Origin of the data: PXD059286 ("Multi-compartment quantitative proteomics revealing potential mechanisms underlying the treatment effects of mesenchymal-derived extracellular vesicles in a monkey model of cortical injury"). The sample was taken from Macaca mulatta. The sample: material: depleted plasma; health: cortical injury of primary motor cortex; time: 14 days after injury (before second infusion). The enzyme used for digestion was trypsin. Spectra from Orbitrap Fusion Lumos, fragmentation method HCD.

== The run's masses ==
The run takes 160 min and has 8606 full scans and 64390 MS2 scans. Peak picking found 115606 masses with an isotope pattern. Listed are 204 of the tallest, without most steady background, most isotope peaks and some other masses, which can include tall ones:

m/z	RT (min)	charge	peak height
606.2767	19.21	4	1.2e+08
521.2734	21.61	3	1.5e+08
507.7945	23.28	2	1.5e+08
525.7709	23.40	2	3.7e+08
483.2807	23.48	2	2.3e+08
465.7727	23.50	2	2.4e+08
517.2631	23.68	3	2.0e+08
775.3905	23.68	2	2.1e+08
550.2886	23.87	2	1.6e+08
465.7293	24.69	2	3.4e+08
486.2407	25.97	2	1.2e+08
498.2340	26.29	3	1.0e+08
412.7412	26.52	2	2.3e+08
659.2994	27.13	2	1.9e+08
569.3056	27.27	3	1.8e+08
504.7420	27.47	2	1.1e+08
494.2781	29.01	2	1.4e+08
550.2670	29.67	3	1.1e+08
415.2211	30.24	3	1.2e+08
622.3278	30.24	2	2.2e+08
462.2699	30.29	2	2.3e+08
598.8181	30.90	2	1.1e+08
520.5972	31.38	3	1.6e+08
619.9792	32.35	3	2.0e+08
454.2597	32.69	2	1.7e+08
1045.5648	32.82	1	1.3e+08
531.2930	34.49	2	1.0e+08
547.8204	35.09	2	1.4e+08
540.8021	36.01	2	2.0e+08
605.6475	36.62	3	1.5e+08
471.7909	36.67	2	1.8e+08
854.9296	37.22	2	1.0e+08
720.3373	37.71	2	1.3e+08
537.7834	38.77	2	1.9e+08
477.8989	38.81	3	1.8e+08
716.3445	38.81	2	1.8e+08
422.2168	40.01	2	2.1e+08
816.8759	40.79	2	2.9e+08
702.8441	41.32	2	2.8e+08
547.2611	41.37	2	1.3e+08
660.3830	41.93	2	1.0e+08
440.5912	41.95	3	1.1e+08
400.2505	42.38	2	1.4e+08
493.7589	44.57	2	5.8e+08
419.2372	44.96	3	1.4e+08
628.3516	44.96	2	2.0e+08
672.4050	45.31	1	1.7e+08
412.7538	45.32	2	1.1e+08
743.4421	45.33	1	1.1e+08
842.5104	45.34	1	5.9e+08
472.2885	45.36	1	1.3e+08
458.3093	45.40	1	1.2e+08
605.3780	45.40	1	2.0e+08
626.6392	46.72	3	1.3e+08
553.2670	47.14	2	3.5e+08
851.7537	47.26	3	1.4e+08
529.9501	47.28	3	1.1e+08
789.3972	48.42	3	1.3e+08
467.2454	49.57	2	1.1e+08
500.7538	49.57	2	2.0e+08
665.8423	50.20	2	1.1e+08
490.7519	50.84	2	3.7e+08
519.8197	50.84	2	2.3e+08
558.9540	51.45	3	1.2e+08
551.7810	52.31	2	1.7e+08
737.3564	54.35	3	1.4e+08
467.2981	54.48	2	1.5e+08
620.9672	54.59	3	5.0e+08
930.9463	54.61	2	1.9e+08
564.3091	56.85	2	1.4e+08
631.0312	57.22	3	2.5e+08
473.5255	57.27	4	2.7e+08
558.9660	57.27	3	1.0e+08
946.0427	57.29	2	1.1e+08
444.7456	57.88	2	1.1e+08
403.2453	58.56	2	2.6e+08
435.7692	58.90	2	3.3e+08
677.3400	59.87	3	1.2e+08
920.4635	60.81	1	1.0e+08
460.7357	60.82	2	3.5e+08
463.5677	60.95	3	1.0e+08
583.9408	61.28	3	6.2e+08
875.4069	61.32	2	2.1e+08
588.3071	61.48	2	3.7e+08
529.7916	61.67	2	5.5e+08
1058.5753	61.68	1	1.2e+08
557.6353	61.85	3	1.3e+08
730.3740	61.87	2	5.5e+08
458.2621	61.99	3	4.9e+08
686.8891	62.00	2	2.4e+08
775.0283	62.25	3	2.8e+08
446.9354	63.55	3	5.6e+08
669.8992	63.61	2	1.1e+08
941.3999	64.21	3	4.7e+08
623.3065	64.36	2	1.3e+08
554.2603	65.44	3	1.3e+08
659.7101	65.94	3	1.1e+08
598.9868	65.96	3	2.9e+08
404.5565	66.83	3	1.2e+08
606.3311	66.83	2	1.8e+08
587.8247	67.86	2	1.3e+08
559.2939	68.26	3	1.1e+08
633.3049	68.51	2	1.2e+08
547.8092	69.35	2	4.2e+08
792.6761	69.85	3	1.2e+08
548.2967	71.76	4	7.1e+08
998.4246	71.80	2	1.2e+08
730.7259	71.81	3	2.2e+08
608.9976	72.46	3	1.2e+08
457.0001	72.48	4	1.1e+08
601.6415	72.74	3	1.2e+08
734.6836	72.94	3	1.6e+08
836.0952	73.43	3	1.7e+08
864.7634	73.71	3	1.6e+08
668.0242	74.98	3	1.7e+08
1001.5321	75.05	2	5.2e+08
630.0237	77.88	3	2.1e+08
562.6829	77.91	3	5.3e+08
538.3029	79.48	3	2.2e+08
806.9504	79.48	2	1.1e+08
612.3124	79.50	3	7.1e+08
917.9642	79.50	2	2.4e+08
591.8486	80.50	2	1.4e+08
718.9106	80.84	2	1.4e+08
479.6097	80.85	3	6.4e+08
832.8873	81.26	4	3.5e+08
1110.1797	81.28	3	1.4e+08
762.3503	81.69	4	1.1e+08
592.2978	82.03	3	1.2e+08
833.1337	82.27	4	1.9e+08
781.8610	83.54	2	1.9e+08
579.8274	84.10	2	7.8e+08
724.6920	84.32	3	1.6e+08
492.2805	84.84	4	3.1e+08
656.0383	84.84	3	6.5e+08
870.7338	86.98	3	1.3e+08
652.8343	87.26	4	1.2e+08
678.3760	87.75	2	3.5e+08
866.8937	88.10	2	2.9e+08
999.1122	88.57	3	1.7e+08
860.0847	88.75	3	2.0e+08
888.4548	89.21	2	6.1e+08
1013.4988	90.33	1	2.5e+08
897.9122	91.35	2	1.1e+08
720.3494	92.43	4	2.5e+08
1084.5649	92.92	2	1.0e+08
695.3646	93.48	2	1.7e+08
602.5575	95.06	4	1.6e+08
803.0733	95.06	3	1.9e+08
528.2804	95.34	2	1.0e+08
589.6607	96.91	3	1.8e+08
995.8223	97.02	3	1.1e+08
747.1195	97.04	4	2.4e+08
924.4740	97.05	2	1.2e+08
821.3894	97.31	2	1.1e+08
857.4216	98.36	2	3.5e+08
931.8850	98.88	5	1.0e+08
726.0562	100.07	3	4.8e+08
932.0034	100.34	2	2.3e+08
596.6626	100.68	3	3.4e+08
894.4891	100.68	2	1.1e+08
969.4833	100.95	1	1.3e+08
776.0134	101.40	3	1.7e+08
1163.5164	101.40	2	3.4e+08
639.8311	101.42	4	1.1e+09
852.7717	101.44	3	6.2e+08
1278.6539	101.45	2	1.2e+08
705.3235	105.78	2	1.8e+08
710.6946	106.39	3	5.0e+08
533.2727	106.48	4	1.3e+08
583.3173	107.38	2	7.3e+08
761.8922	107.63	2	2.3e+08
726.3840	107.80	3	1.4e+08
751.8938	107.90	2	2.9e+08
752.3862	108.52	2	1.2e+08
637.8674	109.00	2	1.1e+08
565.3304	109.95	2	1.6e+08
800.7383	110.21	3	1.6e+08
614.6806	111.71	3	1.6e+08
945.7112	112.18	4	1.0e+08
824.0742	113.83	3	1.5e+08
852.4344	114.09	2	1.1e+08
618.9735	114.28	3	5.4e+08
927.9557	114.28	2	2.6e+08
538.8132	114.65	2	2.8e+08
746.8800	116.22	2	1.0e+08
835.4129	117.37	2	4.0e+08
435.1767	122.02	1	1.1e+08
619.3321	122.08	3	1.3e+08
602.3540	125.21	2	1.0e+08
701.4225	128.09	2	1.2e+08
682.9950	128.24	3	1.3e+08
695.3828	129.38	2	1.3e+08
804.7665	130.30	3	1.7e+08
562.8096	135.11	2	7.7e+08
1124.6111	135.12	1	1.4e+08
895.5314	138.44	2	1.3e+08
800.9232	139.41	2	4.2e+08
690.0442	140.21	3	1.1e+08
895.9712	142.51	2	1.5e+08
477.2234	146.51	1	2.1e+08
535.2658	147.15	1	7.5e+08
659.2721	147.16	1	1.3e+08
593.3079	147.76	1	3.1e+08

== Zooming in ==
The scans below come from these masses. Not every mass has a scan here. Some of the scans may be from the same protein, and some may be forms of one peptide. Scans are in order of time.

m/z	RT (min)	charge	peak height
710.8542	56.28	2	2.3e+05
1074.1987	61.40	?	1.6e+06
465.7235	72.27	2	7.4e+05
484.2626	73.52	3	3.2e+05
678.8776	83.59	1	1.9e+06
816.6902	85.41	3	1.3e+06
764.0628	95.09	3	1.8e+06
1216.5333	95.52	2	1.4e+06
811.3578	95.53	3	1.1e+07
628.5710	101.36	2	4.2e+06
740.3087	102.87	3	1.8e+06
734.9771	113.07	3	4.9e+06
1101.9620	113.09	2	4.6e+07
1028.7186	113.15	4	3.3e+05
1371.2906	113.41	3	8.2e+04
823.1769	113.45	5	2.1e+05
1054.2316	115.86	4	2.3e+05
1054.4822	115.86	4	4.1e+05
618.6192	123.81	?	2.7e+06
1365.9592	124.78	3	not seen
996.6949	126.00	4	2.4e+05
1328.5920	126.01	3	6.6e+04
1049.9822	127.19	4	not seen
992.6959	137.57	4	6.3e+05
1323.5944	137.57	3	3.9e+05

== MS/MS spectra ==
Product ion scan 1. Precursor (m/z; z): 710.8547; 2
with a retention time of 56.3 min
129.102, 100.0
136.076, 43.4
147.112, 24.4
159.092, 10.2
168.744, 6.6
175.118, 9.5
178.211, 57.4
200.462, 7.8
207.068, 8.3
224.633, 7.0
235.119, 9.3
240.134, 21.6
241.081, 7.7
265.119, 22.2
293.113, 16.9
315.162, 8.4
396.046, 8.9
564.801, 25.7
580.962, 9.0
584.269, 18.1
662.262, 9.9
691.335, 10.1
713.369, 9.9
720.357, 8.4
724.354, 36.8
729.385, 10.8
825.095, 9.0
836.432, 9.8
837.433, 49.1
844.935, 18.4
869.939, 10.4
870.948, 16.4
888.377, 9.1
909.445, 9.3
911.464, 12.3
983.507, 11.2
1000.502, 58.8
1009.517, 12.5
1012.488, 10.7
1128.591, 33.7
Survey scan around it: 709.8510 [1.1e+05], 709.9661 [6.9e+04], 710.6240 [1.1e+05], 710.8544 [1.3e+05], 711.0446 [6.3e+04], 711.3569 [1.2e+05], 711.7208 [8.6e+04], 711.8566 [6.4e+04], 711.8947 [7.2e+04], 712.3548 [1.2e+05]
Peptide: YEKYLGEEYVK (99%)
Source protein: Serotransferrin (TF, A0A5K1UJL3)
Fragment assignments:
ion	m/z
y1	147.112
y6	724.354
y7	837.433
y8	1000.502
y9	1128.591
y9^2	564.801
b2	293.113
b4	584.269
y1-H2O	129.102
a2	265.119
imm(Y)	136.076

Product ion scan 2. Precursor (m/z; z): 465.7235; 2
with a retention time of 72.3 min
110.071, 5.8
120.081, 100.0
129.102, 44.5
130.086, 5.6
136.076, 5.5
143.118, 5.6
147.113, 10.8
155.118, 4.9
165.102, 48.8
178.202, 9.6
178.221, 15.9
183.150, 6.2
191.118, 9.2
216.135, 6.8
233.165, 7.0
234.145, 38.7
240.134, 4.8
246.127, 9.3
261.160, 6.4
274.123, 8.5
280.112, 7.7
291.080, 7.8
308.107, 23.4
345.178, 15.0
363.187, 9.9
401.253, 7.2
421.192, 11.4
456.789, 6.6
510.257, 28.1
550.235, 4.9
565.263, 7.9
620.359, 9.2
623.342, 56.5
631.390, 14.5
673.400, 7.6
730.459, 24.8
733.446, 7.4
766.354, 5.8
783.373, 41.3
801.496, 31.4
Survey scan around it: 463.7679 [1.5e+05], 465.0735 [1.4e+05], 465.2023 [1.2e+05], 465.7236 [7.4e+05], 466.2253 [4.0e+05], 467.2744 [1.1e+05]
Peptide: FC[+57.0215]LFESK (99%)
Source protein: Serotransferrin (TF, A0A5K1UJL3)
Fragment assignments:
ion	m/z
y1	147.113
y2	234.145
y3	363.187
y4	510.257
y5	623.342
y6	783.373
b2	308.107
b3	421.192
y1-H2O	129.102
y1-NH3	130.086
y2-H2O	216.135
y3-H2O	345.178
y6-NH3	766.354
a2	280.112
int. LF-CO	233.165
int. C[+57.0215]L-CO	246.127
int. LF	261.160
int. C[+57.0215]L	274.123
int. C[+57.0215]LFE	550.235
imm(F)	120.081

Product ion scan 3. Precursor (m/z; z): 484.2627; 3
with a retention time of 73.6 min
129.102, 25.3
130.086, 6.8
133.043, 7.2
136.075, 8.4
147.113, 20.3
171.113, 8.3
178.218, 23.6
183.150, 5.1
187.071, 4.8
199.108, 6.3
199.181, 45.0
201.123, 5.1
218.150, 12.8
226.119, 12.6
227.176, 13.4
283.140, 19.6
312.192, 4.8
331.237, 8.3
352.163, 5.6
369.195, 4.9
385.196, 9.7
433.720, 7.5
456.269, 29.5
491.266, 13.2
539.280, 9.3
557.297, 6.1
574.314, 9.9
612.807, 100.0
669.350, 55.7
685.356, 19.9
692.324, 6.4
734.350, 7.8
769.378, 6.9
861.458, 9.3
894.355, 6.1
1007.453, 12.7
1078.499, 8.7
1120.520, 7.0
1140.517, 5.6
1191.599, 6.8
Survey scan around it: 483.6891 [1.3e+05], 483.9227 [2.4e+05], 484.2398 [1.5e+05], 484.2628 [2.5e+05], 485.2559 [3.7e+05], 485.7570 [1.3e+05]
Peptide: LLFRDDTVC[+57.0215]LAK (99%)
Source protein: Serotransferrin (TF, A0A5K1UJL3)
Fragment assignments:
ion	m/z
y1	147.113
y2	218.150
y3	331.237
y4	491.266
y9^2	539.280
y10^2	612.807
y11^2	669.350
b2	227.176
b7	861.458
y1-H2O	129.102
y1-NH3	130.086
y2-NH3	201.123
a2	199.181
imm(C(cam))	133.043

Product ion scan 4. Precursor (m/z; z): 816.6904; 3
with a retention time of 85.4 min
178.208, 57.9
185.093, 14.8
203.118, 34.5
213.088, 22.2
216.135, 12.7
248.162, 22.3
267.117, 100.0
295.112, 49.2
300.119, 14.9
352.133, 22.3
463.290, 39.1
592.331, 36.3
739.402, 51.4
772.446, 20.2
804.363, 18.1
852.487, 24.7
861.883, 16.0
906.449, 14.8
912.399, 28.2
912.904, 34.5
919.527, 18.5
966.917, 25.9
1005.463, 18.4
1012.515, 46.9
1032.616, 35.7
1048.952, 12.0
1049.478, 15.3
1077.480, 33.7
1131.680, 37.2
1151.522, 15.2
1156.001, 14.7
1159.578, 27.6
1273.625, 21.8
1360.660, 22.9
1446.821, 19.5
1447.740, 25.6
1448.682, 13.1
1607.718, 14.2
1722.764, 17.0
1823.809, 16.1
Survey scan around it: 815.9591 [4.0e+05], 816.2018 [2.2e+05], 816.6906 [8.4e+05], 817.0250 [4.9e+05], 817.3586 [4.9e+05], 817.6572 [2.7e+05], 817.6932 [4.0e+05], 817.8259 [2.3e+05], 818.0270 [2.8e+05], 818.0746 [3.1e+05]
Peptide: M[+15.9949]FGSSVTDC[+57.0215]SSNFC[+57.0215]LFESKTK (99%)
Source protein: Serotransferrin (TF, A0A5K1UJL3)
Fragment assignments:
ion	m/z
y2	248.162
y4	463.290
y5	592.331
y6	739.402
y7	852.487
y8	1012.515
y9	1159.578
y10	1273.625
y11	1360.660
y13	1607.718
y13^2	804.363
y14	1722.764
y14^2	861.883
y15	1823.809
y15^2	912.399
y17^2	1005.463
y19^2	1077.480
b2	295.112
b3	352.133
a2	267.117
int. SK	216.135
y15^2 isotope	912.904

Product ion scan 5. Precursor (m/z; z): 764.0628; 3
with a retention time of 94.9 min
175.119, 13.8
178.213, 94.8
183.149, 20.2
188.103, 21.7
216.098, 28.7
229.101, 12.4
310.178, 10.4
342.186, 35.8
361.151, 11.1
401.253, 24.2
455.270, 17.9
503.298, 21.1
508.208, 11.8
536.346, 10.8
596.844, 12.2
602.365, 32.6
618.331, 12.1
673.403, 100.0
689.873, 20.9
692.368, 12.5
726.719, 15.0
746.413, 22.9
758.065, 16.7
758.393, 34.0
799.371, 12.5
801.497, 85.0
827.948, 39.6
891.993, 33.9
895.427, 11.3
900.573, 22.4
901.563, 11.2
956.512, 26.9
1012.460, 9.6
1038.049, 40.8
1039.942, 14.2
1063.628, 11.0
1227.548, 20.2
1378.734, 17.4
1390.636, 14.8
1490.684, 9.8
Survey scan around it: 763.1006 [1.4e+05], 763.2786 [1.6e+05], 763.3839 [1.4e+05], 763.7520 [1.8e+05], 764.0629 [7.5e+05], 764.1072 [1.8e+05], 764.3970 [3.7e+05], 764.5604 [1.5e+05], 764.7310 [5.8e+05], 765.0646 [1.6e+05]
Peptide: NTYEKYLGEEYVKAVTNLR (99%)
Source protein: Serotransferrin (TF, A0A5K1UJL3)
Fragment assignments:
ion	m/z
y1	175.119
y4	503.298
y5	602.365
y6	673.403
y7	801.497
y7^2	401.253
y8	900.573
y9	1063.628
y10^2	596.844
y12	1378.734
y12^2	689.873
y13^2	746.413
y14^2	827.948
y15^2	891.993
y16^2	956.512
y17^2	1038.049
y17^3	692.368
b2	216.098
b4	508.208
b6	799.371
b10	1227.548
b11	1390.636
b3-H2O	361.151
b7-NH3	895.427
a2	188.103
parent-H2O^3	758.065
parent-NH3^3	758.393

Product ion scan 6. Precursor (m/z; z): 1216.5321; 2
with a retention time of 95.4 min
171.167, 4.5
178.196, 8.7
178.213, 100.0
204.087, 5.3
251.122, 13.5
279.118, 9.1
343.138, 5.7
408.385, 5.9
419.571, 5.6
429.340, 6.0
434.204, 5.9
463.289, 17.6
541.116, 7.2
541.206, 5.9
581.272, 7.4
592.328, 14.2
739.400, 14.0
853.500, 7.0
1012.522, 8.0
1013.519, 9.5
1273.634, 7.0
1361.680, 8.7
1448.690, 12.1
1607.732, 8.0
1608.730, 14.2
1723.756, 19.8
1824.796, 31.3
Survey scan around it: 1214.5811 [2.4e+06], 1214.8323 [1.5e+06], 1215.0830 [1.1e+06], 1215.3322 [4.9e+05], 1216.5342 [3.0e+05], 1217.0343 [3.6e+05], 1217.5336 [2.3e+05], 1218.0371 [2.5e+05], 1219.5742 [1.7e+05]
Against scan 4, this peptide measures about 16.00 Da lighter. Recurring here: scan 4's y4, y5, y6, y8, y10 and y13. Shifted by that mass: that scan's b2 to 279.118.
Peptide: MFGSSVTDC[+57.0215]SSNFC[+57.0215]LFESKTK (90%)
Source protein: Serotransferrin (TF, A0A5K1UJL3)
Fragment assignments:
ion	m/z
y4	463.289
y5	592.328
y6	739.400
y8	1012.522
y10	1273.634
y13	1607.732
b2	279.118
a2	251.122
y8 isotope	1013.519
y13 isotope	1608.730

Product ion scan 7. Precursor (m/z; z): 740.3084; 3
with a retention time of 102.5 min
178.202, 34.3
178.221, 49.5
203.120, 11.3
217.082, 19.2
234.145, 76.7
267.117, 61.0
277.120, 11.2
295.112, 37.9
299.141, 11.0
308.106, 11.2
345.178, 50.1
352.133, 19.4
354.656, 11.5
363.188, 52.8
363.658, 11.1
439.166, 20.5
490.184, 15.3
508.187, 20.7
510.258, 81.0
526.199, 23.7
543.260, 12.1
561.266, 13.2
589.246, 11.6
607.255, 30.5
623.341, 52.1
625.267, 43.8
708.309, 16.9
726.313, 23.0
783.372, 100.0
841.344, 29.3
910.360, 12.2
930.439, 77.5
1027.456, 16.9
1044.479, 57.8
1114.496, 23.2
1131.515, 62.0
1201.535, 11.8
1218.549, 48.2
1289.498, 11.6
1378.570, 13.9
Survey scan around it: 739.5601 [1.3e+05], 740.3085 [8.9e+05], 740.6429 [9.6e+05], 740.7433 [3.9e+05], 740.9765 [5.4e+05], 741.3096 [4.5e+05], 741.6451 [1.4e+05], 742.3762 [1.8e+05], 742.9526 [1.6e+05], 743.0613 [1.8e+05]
Relative to scan 4, this peptide measures about 229.15 Da lighter. Shared peaks include scan 4's b2 and b3. Moved by the same mass: scan 4's y4 to 234.145 (y2 here), y5 to 363.188 (y3 here), y6 to 510.258 (y4 here), y7 to 623.341 (y5 here), y8 to 783.372 (y6 here).
Peptide: M[+15.9949]FGSSVTDC[+57.0215]SSNFC[+57.0215]LFESK (99%)
Source protein: Serotransferrin (TF, A0A5K1UJL3)
Fragment assignments:
ion	m/z
y2	234.145
y3	363.188
y4	510.258
y5	623.341
y6	783.372
y7	930.439
y8	1044.479
y9	1131.515
y10	1218.549
y11	1378.570
b2	295.112
b3	352.133
b4	439.166
b5	526.199
b6	625.267
b7	726.313
b8	841.344
y3-H2O	345.178
y8-NH3	1027.456
y9-NH3	1114.496
b5-H2O	508.187
b6-CH4SO	561.266
b6-H2O	607.255
b7-H2O	708.309
a2	267.117
int. TD	217.082
int. FE	277.120
int. FC[+57.0215]	308.106

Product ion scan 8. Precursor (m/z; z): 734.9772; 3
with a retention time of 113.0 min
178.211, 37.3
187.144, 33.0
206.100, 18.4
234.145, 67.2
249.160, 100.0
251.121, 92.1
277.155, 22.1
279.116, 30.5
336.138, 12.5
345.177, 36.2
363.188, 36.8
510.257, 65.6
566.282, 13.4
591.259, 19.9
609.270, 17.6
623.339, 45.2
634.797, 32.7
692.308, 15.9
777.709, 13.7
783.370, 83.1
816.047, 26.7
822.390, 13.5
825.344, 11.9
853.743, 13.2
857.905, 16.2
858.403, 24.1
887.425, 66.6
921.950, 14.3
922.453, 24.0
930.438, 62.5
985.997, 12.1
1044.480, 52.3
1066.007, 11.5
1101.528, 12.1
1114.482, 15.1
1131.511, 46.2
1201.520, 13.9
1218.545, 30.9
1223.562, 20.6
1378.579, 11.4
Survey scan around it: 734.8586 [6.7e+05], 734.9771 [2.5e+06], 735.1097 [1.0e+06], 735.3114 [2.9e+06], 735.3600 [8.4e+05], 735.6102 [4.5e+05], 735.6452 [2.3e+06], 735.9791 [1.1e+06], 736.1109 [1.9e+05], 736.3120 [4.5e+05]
Against scan 7, the neutral mass is about 15.99 Da lighter. The peaks in common include that scan's y4, y5, y6, y7, y8, y9, y10 and y11. Moved by the same mass: scan 7's b2 to 279.116, b3 to 336.138, b6 to 609.270, b8 to 825.344.
Peptide: MFGSSVTDC[+57.0215]SSNFC[+57.0215]LFESK (99%)
Source protein: Serotransferrin (TF, A0A5K1UJL3)
Fragment assignments:
ion	m/z
y2	234.145
y3	363.188
y4	510.257
y5	623.339
y6	783.370
y7	930.438
y8	1044.480
y9	1131.511
y10	1218.545
y11	1378.579
b2	279.116
b3	336.138
b6	609.270
b8	825.344
y3-H2O	345.177
y9-NH3	1114.482
y10-NH3	1201.520
b6-H2O	591.259
b7-H2O	692.308
a2	251.121

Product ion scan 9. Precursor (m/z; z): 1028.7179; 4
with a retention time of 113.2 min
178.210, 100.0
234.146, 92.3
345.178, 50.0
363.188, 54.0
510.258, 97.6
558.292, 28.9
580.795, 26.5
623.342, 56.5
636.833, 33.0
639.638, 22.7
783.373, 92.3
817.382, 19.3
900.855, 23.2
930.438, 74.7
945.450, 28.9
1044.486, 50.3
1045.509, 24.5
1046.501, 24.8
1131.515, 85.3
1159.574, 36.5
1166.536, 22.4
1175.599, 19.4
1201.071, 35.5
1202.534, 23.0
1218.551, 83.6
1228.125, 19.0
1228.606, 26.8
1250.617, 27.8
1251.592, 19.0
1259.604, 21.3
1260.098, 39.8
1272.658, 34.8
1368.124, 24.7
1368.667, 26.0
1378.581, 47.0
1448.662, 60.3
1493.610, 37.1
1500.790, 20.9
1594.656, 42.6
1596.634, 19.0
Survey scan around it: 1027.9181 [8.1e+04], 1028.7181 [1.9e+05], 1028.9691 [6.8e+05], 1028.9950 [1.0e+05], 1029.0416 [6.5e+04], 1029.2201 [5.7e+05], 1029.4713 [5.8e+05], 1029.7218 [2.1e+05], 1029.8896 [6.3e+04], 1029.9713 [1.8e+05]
Against scan 7, this peptide measures about 1892.94 Da heavier. The peaks in common include scan 7's y4, y5, y6, y7, y8, y9, y10 and y11.
Peptide: KDKADC[+57.0215]VQTLLLDQQHM[+15.9949]FGSSVTDC[+57.0215]SSNFC[+57.0215]LFESK (99%)
Source protein: Serotransferrin (TF, A0A5K1UJL3)
Fragment assignments:
ion	m/z
y2	234.146
y3	363.188
y4	510.258
y5	623.342
y6	783.373
y7	930.438
y8	1044.486
y9	1131.515
y10	1218.551
y11	1378.581
y12	1493.610
y13	1594.656
b5	558.292
b7	817.382
b8	945.450
b9	1046.501
b10	1159.574
b11	1272.658
b11^2	636.833
b13	1500.790
b22^2	1259.604
y3-H2O	345.178
b21-H2O^2	1201.071
b22-H2O^2	1250.617
b22^2 isotope	1260.098

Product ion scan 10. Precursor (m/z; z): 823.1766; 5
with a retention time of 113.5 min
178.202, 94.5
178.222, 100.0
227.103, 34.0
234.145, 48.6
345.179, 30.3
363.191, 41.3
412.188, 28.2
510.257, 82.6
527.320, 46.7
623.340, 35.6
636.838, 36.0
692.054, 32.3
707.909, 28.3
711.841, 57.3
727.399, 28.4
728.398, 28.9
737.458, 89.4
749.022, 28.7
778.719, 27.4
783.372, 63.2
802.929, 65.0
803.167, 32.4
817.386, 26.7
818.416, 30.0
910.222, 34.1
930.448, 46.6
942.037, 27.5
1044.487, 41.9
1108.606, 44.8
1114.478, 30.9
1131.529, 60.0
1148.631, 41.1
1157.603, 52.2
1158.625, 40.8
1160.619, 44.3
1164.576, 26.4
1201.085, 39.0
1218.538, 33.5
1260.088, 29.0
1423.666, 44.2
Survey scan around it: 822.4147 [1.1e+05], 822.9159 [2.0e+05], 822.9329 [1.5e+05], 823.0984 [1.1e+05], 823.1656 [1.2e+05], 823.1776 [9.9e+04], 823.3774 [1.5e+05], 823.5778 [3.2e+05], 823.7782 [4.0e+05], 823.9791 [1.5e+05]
Same neutral mass as scan 9, at another charge and at about the same time. Shared peaks include scan 9's y3, y4, y5, y6, y7, y8, y9 and y10.
Peptide: KDKADC[+57.0215]VQTLLLDQQHM[+15.9949]FGSSVTDC[+57.0215]SSNFC[+57.0215]LFESK (90%)
Source protein: Serotransferrin (TF, A0A5K1UJL3)
Fragment assignments:
ion	m/z
y2	234.145
y3	363.191
y4	510.257
y5	623.340
y6	783.372
y7	930.448
y8	1044.487
y9	1131.529
y10	1218.538
b7	817.386
b11^2	636.838
b19^3	749.022
y3-H2O	345.179
y9-NH3	1114.478
b2-NH3	227.103
b21-H2O^2	1201.085

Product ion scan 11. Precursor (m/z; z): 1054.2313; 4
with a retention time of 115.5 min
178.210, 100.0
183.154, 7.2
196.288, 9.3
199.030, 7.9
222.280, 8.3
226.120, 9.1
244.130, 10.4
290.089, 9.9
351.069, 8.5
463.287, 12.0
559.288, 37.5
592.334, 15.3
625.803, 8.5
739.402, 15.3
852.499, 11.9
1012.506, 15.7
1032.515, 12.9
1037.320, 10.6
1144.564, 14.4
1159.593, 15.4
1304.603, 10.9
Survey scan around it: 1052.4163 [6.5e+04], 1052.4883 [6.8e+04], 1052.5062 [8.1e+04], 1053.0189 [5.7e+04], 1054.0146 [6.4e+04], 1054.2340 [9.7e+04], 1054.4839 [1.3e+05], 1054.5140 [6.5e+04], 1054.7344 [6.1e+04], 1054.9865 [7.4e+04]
Peptide: DKADC[+57.0215]VQTLLLDQQHM[+15.9949]FGSSVTDC[+57.0215]SSNFC[+57.0215]LFESKTK at M+1 (55%)
Source protein: Serotransferrin (TF, A0A5K1UJL3), if the peptide is right
Fragment assignments:
ion	m/z
y4	463.287
y5	592.334
y6	739.402
y7	852.499
y8	1012.506
y9	1159.593
b2	244.130
b10	1144.564
b2-H2O	226.120

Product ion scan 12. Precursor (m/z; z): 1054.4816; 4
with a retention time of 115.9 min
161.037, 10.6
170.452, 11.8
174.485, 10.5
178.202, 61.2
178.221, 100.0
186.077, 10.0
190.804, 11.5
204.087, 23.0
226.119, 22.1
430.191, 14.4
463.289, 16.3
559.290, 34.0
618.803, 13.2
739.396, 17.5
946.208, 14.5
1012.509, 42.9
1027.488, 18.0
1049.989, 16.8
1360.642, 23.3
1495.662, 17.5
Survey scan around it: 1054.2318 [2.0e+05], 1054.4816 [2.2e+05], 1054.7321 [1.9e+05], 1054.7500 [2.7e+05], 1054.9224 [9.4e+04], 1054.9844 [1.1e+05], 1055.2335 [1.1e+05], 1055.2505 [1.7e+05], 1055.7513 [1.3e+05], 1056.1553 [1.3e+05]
Peptide: DKADC[+57.0215]VQTLLLDQQHM[+15.9949]FGSSVTDC[+57.0215]SSNFC[+57.0215]LFESKTK at M+2 (55%)
Source protein: Serotransferrin (TF, A0A5K1UJL3), if the peptide is right
Fragment assignments:
ion	m/z
y4	463.289
y6	739.396
y8	1012.509
y11	1360.642
b4	430.191
b2-H2O	226.119
b18-H2O^2	1049.989

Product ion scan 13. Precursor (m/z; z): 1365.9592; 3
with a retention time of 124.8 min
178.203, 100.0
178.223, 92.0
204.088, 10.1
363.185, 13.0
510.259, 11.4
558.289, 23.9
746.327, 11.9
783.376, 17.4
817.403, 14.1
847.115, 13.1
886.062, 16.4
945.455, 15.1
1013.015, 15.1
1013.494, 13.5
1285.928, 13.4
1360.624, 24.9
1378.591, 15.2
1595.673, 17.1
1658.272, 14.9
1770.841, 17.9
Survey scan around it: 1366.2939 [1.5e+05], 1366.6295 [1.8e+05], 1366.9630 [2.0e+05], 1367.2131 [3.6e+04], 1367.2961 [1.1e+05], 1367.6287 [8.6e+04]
Relative to scan 9, this peptide measures about 15.99 Da lighter. Recurring here: scan 9's b5, b8, y3, y4, y6 and y11.
Peptide: KDKADC[+57.0215]VQTLLLDQQHMFGSSVTDC[+57.0215]SSNFC[+57.0215]LFESK (60%)
Source protein: Serotransferrin (TF, A0A5K1UJL3), if the peptide is right
Fragment assignments:
ion	m/z
y3	363.185
y4	510.259
y6	783.376
y11	1378.591
b5	558.289
b7	817.403
b8	945.455
b17^2	1013.015

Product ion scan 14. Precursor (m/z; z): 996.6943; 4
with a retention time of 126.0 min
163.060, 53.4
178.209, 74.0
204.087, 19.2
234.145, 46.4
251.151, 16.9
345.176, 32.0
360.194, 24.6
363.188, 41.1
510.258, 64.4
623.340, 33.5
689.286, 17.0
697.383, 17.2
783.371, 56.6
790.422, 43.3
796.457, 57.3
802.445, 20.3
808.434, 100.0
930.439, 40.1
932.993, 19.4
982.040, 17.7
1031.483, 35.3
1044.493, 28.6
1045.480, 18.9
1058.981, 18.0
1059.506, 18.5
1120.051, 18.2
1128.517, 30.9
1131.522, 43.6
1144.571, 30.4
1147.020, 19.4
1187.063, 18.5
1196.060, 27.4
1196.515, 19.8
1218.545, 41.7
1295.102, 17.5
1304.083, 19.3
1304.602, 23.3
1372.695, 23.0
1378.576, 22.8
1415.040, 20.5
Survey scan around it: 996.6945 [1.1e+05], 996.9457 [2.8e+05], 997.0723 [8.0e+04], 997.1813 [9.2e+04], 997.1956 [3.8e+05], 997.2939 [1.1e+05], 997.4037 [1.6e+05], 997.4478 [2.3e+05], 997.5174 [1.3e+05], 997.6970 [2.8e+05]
Relative to scan 9, the neutral mass is about 128.09 Da lighter. Recurring here: scan 9's y4, y5, y6, y7, y8, y9, y10 and y11. Moved by the same mass: scan 9's b7 to 689.286 (b6 here), b10 to 1031.483 (b9 here), b11 to 1144.571 (b10 here), b13 to 1372.695 (b12 here).
Peptide: DKADC[+57.0215]VQTLLLDQQHM[+15.9949]FGSSVTDC[+57.0215]SSNFC[+57.0215]LFESK (90%)
Source protein: Serotransferrin (TF, A0A5K1UJL3)
Fragment assignments:
ion	m/z
y2	234.145
y3	363.188
y4	510.258
y5	623.340
y6	783.371
y7	930.439
y8	1044.493
y9	1131.522
y10	1218.545
y11	1378.576
b6	689.286
b9	1031.483
b10	1144.571
b12	1372.695
b18^2	1058.981
y3-H2O	345.176
b21-NH3^2	1187.063
b23-NH3^2	1295.102

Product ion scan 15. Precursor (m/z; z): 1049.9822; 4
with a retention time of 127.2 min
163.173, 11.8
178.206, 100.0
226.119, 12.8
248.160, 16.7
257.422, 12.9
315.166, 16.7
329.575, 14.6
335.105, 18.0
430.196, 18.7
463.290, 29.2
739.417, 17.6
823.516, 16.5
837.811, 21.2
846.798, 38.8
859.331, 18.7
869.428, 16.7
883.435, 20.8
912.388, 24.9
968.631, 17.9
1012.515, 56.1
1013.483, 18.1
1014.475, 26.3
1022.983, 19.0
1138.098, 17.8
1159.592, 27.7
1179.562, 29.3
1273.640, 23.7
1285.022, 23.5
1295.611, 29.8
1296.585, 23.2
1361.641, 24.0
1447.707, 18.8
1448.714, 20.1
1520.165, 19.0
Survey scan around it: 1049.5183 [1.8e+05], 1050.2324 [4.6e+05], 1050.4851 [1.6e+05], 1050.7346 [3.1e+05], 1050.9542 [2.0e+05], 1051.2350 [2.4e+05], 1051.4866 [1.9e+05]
Compared with scan 6, this peptide measures about 1764.85 Da heavier. Shared peaks include that scan's y4, y6, y8 and y10.
Peptide: DKADC[+57.0215]VQTLLLDQQHMFGSSVTDC[+57.0215]SSNFC[+57.0215]LFESKTK (90%)
Source protein: Serotransferrin (TF, A0A5K1UJL3)
Fragment assignments:
ion	m/z
y2	248.160
y4	463.290
y6	739.417
y8	1012.515
y9	1159.592
y10	1273.640
y12	1447.707
y15^2	912.388
b3	315.166
b4	430.196
b15^2	883.435
b23^2	1295.611
b2-H2O	226.119
b9-H2O	1013.483
b9-NH3	1014.475
int. C[+57.0215]SS	335.105
y12 isotope	1448.714

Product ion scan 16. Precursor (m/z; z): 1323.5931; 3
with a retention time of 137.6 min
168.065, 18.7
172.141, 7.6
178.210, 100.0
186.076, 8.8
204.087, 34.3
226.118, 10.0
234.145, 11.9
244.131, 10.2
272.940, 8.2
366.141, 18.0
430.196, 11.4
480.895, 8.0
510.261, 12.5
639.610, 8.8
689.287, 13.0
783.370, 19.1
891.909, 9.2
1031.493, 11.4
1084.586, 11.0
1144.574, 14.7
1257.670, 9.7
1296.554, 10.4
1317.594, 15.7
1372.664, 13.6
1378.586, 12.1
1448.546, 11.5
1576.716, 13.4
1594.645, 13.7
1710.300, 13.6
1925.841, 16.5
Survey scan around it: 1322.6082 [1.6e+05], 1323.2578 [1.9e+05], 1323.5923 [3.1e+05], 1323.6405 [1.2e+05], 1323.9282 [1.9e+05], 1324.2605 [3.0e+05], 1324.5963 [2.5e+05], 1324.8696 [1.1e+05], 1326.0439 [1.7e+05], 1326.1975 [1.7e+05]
Peptide: DKADC[+57.0215]VQTLLLDQQHMFGSSVTDC[+57.0215]SSNFC[+57.0215]LFESK at M+1 (85%)
Source protein: Serotransferrin (TF, A0A5K1UJL3)
Fragment assignments:
ion	m/z
y2	234.145
y4	510.261
y6	783.370
y11	1378.586
y13	1594.645
b2	244.131
b4	430.196
b6	689.287
b9	1031.493
b10	1144.574
b11	1257.670
b12	1372.664
b2-H2O	226.118
parent-NH3^3	1317.594

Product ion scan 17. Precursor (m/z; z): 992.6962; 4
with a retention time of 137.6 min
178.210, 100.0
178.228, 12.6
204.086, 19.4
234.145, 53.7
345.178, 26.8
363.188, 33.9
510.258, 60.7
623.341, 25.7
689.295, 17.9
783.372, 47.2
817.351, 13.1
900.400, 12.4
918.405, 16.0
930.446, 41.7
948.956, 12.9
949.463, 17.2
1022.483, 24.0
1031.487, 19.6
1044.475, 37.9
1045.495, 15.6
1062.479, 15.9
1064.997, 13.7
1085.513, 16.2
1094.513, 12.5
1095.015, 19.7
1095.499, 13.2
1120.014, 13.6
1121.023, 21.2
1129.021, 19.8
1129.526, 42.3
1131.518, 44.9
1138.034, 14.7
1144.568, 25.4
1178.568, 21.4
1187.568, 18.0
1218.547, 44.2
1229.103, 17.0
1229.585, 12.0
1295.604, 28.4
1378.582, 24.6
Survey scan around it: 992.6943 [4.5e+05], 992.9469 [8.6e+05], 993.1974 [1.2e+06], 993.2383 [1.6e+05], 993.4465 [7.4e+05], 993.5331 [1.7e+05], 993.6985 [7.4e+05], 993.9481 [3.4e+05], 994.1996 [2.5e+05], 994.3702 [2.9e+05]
Against scan 14, this peptide measures about 15.99 Da lighter. Recurring here: that scan's y4, y5, y6, y7, y8, y9, y10 and y11.
Peptide: DKADC[+57.0215]VQTLLLDQQHMFGSSVTDC[+57.0215]SSNFC[+57.0215]LFESK (98%)
Source protein: Serotransferrin (TF, A0A5K1UJL3)
Fragment assignments:
ion	m/z
y2	234.145
y3	363.188
y4	510.258
y5	623.341
y6	783.372
y7	930.446
y8	1044.475
y9	1131.518
y10	1218.547
y11	1378.582
b6	689.295
b7	817.351
b8	918.405
b9	1031.487
b10	1144.568
b16^2	948.956
b17^2	1022.483
b19^2	1094.513
b20^2	1138.034
b21^2	1187.568
b23^2	1295.604
b28^3	1062.479
y3-H2O	345.178
b8-H2O	900.400
b19-H2O^2	1085.513
b20-H2O^2	1129.021
b20-NH3^2	1129.526
b21-H2O^2	1178.568
b22-H2O^2	1229.103
b22-NH3^2	1229.585
b16^2 isotope	949.463
b19^2 isotope	1095.015

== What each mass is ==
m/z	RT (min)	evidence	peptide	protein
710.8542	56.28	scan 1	YEKYLGEEYVK	Serotransferrin (A0A5K1UJL3)
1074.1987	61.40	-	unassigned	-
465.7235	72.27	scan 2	FC[+57.0215]LFESK	Serotransferrin (A0A5K1UJL3)
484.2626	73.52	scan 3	LLFRDDTVC[+57.0215]LAK	Serotransferrin (A0A5K1UJL3)
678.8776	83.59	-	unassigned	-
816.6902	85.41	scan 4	M[+15.9949]FGSSVTDC[+57.0215]SSNFC[+57.0215]LFESKTK	Serotransferrin (A0A5K1UJL3)
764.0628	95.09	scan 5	NTYEKYLGEEYVKAVTNLR	Serotransferrin (A0A5K1UJL3)
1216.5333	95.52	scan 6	MFGSSVTDC[+57.0215]SSNFC[+57.0215]LFESKTK	Serotransferrin (A0A5K1UJL3)
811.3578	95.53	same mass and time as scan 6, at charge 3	MFGSSVTDC[+57.0215]SSNFC[+57.0215]LFESKTK	Serotransferrin (A0A5K1UJL3)
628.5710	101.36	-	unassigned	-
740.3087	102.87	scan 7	M[+15.9949]FGSSVTDC[+57.0215]SSNFC[+57.0215]LFESK	Serotransferrin (A0A5K1UJL3)
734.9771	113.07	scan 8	MFGSSVTDC[+57.0215]SSNFC[+57.0215]LFESK	Serotransferrin (A0A5K1UJL3)
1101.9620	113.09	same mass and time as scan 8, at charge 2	MFGSSVTDC[+57.0215]SSNFC[+57.0215]LFESK	Serotransferrin (A0A5K1UJL3)
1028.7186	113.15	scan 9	KDKADC[+57.0215]VQTLLLDQQHM[+15.9949]FGSSVTDC[+57.0215]SSNFC[+57.0215]LFESK	Serotransferrin (A0A5K1UJL3)
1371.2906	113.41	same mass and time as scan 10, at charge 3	KDKADC[+57.0215]VQTLLLDQQHM[+15.9949]FGSSVTDC[+57.0215]SSNFC[+57.0215]LFESK	Serotransferrin (A0A5K1UJL3)
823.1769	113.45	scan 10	KDKADC[+57.0215]VQTLLLDQQHM[+15.9949]FGSSVTDC[+57.0215]SSNFC[+57.0215]LFESK	Serotransferrin (A0A5K1UJL3)
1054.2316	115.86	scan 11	DKADC[+57.0215]VQTLLLDQQHM[+15.9949]FGSSVTDC[+57.0215]SSNFC[+57.0215]LFESKTK at M+1 (uncertain)	Serotransferrin (A0A5K1UJL3), if the peptide is right
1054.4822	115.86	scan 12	DKADC[+57.0215]VQTLLLDQQHM[+15.9949]FGSSVTDC[+57.0215]SSNFC[+57.0215]LFESKTK at M+2 (uncertain)	Serotransferrin (A0A5K1UJL3), if the peptide is right
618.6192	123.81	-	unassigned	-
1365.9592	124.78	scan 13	KDKADC[+57.0215]VQTLLLDQQHMFGSSVTDC[+57.0215]SSNFC[+57.0215]LFESK (uncertain)	Serotransferrin (A0A5K1UJL3), if the peptide is right
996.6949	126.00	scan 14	DKADC[+57.0215]VQTLLLDQQHM[+15.9949]FGSSVTDC[+57.0215]SSNFC[+57.0215]LFESK	Serotransferrin (A0A5K1UJL3)
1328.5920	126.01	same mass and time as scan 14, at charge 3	DKADC[+57.0215]VQTLLLDQQHM[+15.9949]FGSSVTDC[+57.0215]SSNFC[+57.0215]LFESK	Serotransferrin (A0A5K1UJL3)
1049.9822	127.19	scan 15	DKADC[+57.0215]VQTLLLDQQHMFGSSVTDC[+57.0215]SSNFC[+57.0215]LFESKTK	Serotransferrin (A0A5K1UJL3)
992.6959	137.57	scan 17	DKADC[+57.0215]VQTLLLDQQHMFGSSVTDC[+57.0215]SSNFC[+57.0215]LFESK	Serotransferrin (A0A5K1UJL3)
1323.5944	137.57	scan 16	DKADC[+57.0215]VQTLLLDQQHMFGSSVTDC[+57.0215]SSNFC[+57.0215]LFESK at M+1	Serotransferrin (A0A5K1UJL3)

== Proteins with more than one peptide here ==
- Scans 1, 2, 3, 4, 5, 6, 7, 8, 9, 10, 14, 15, 16 and 17: 9 peptides of Serotransferrin (TF, A0A5K1UJL3). These scans cover residues 610-646, 648-659 and 664-682 of its 698 residues. Scans 11, 12 and 13 may belong here too.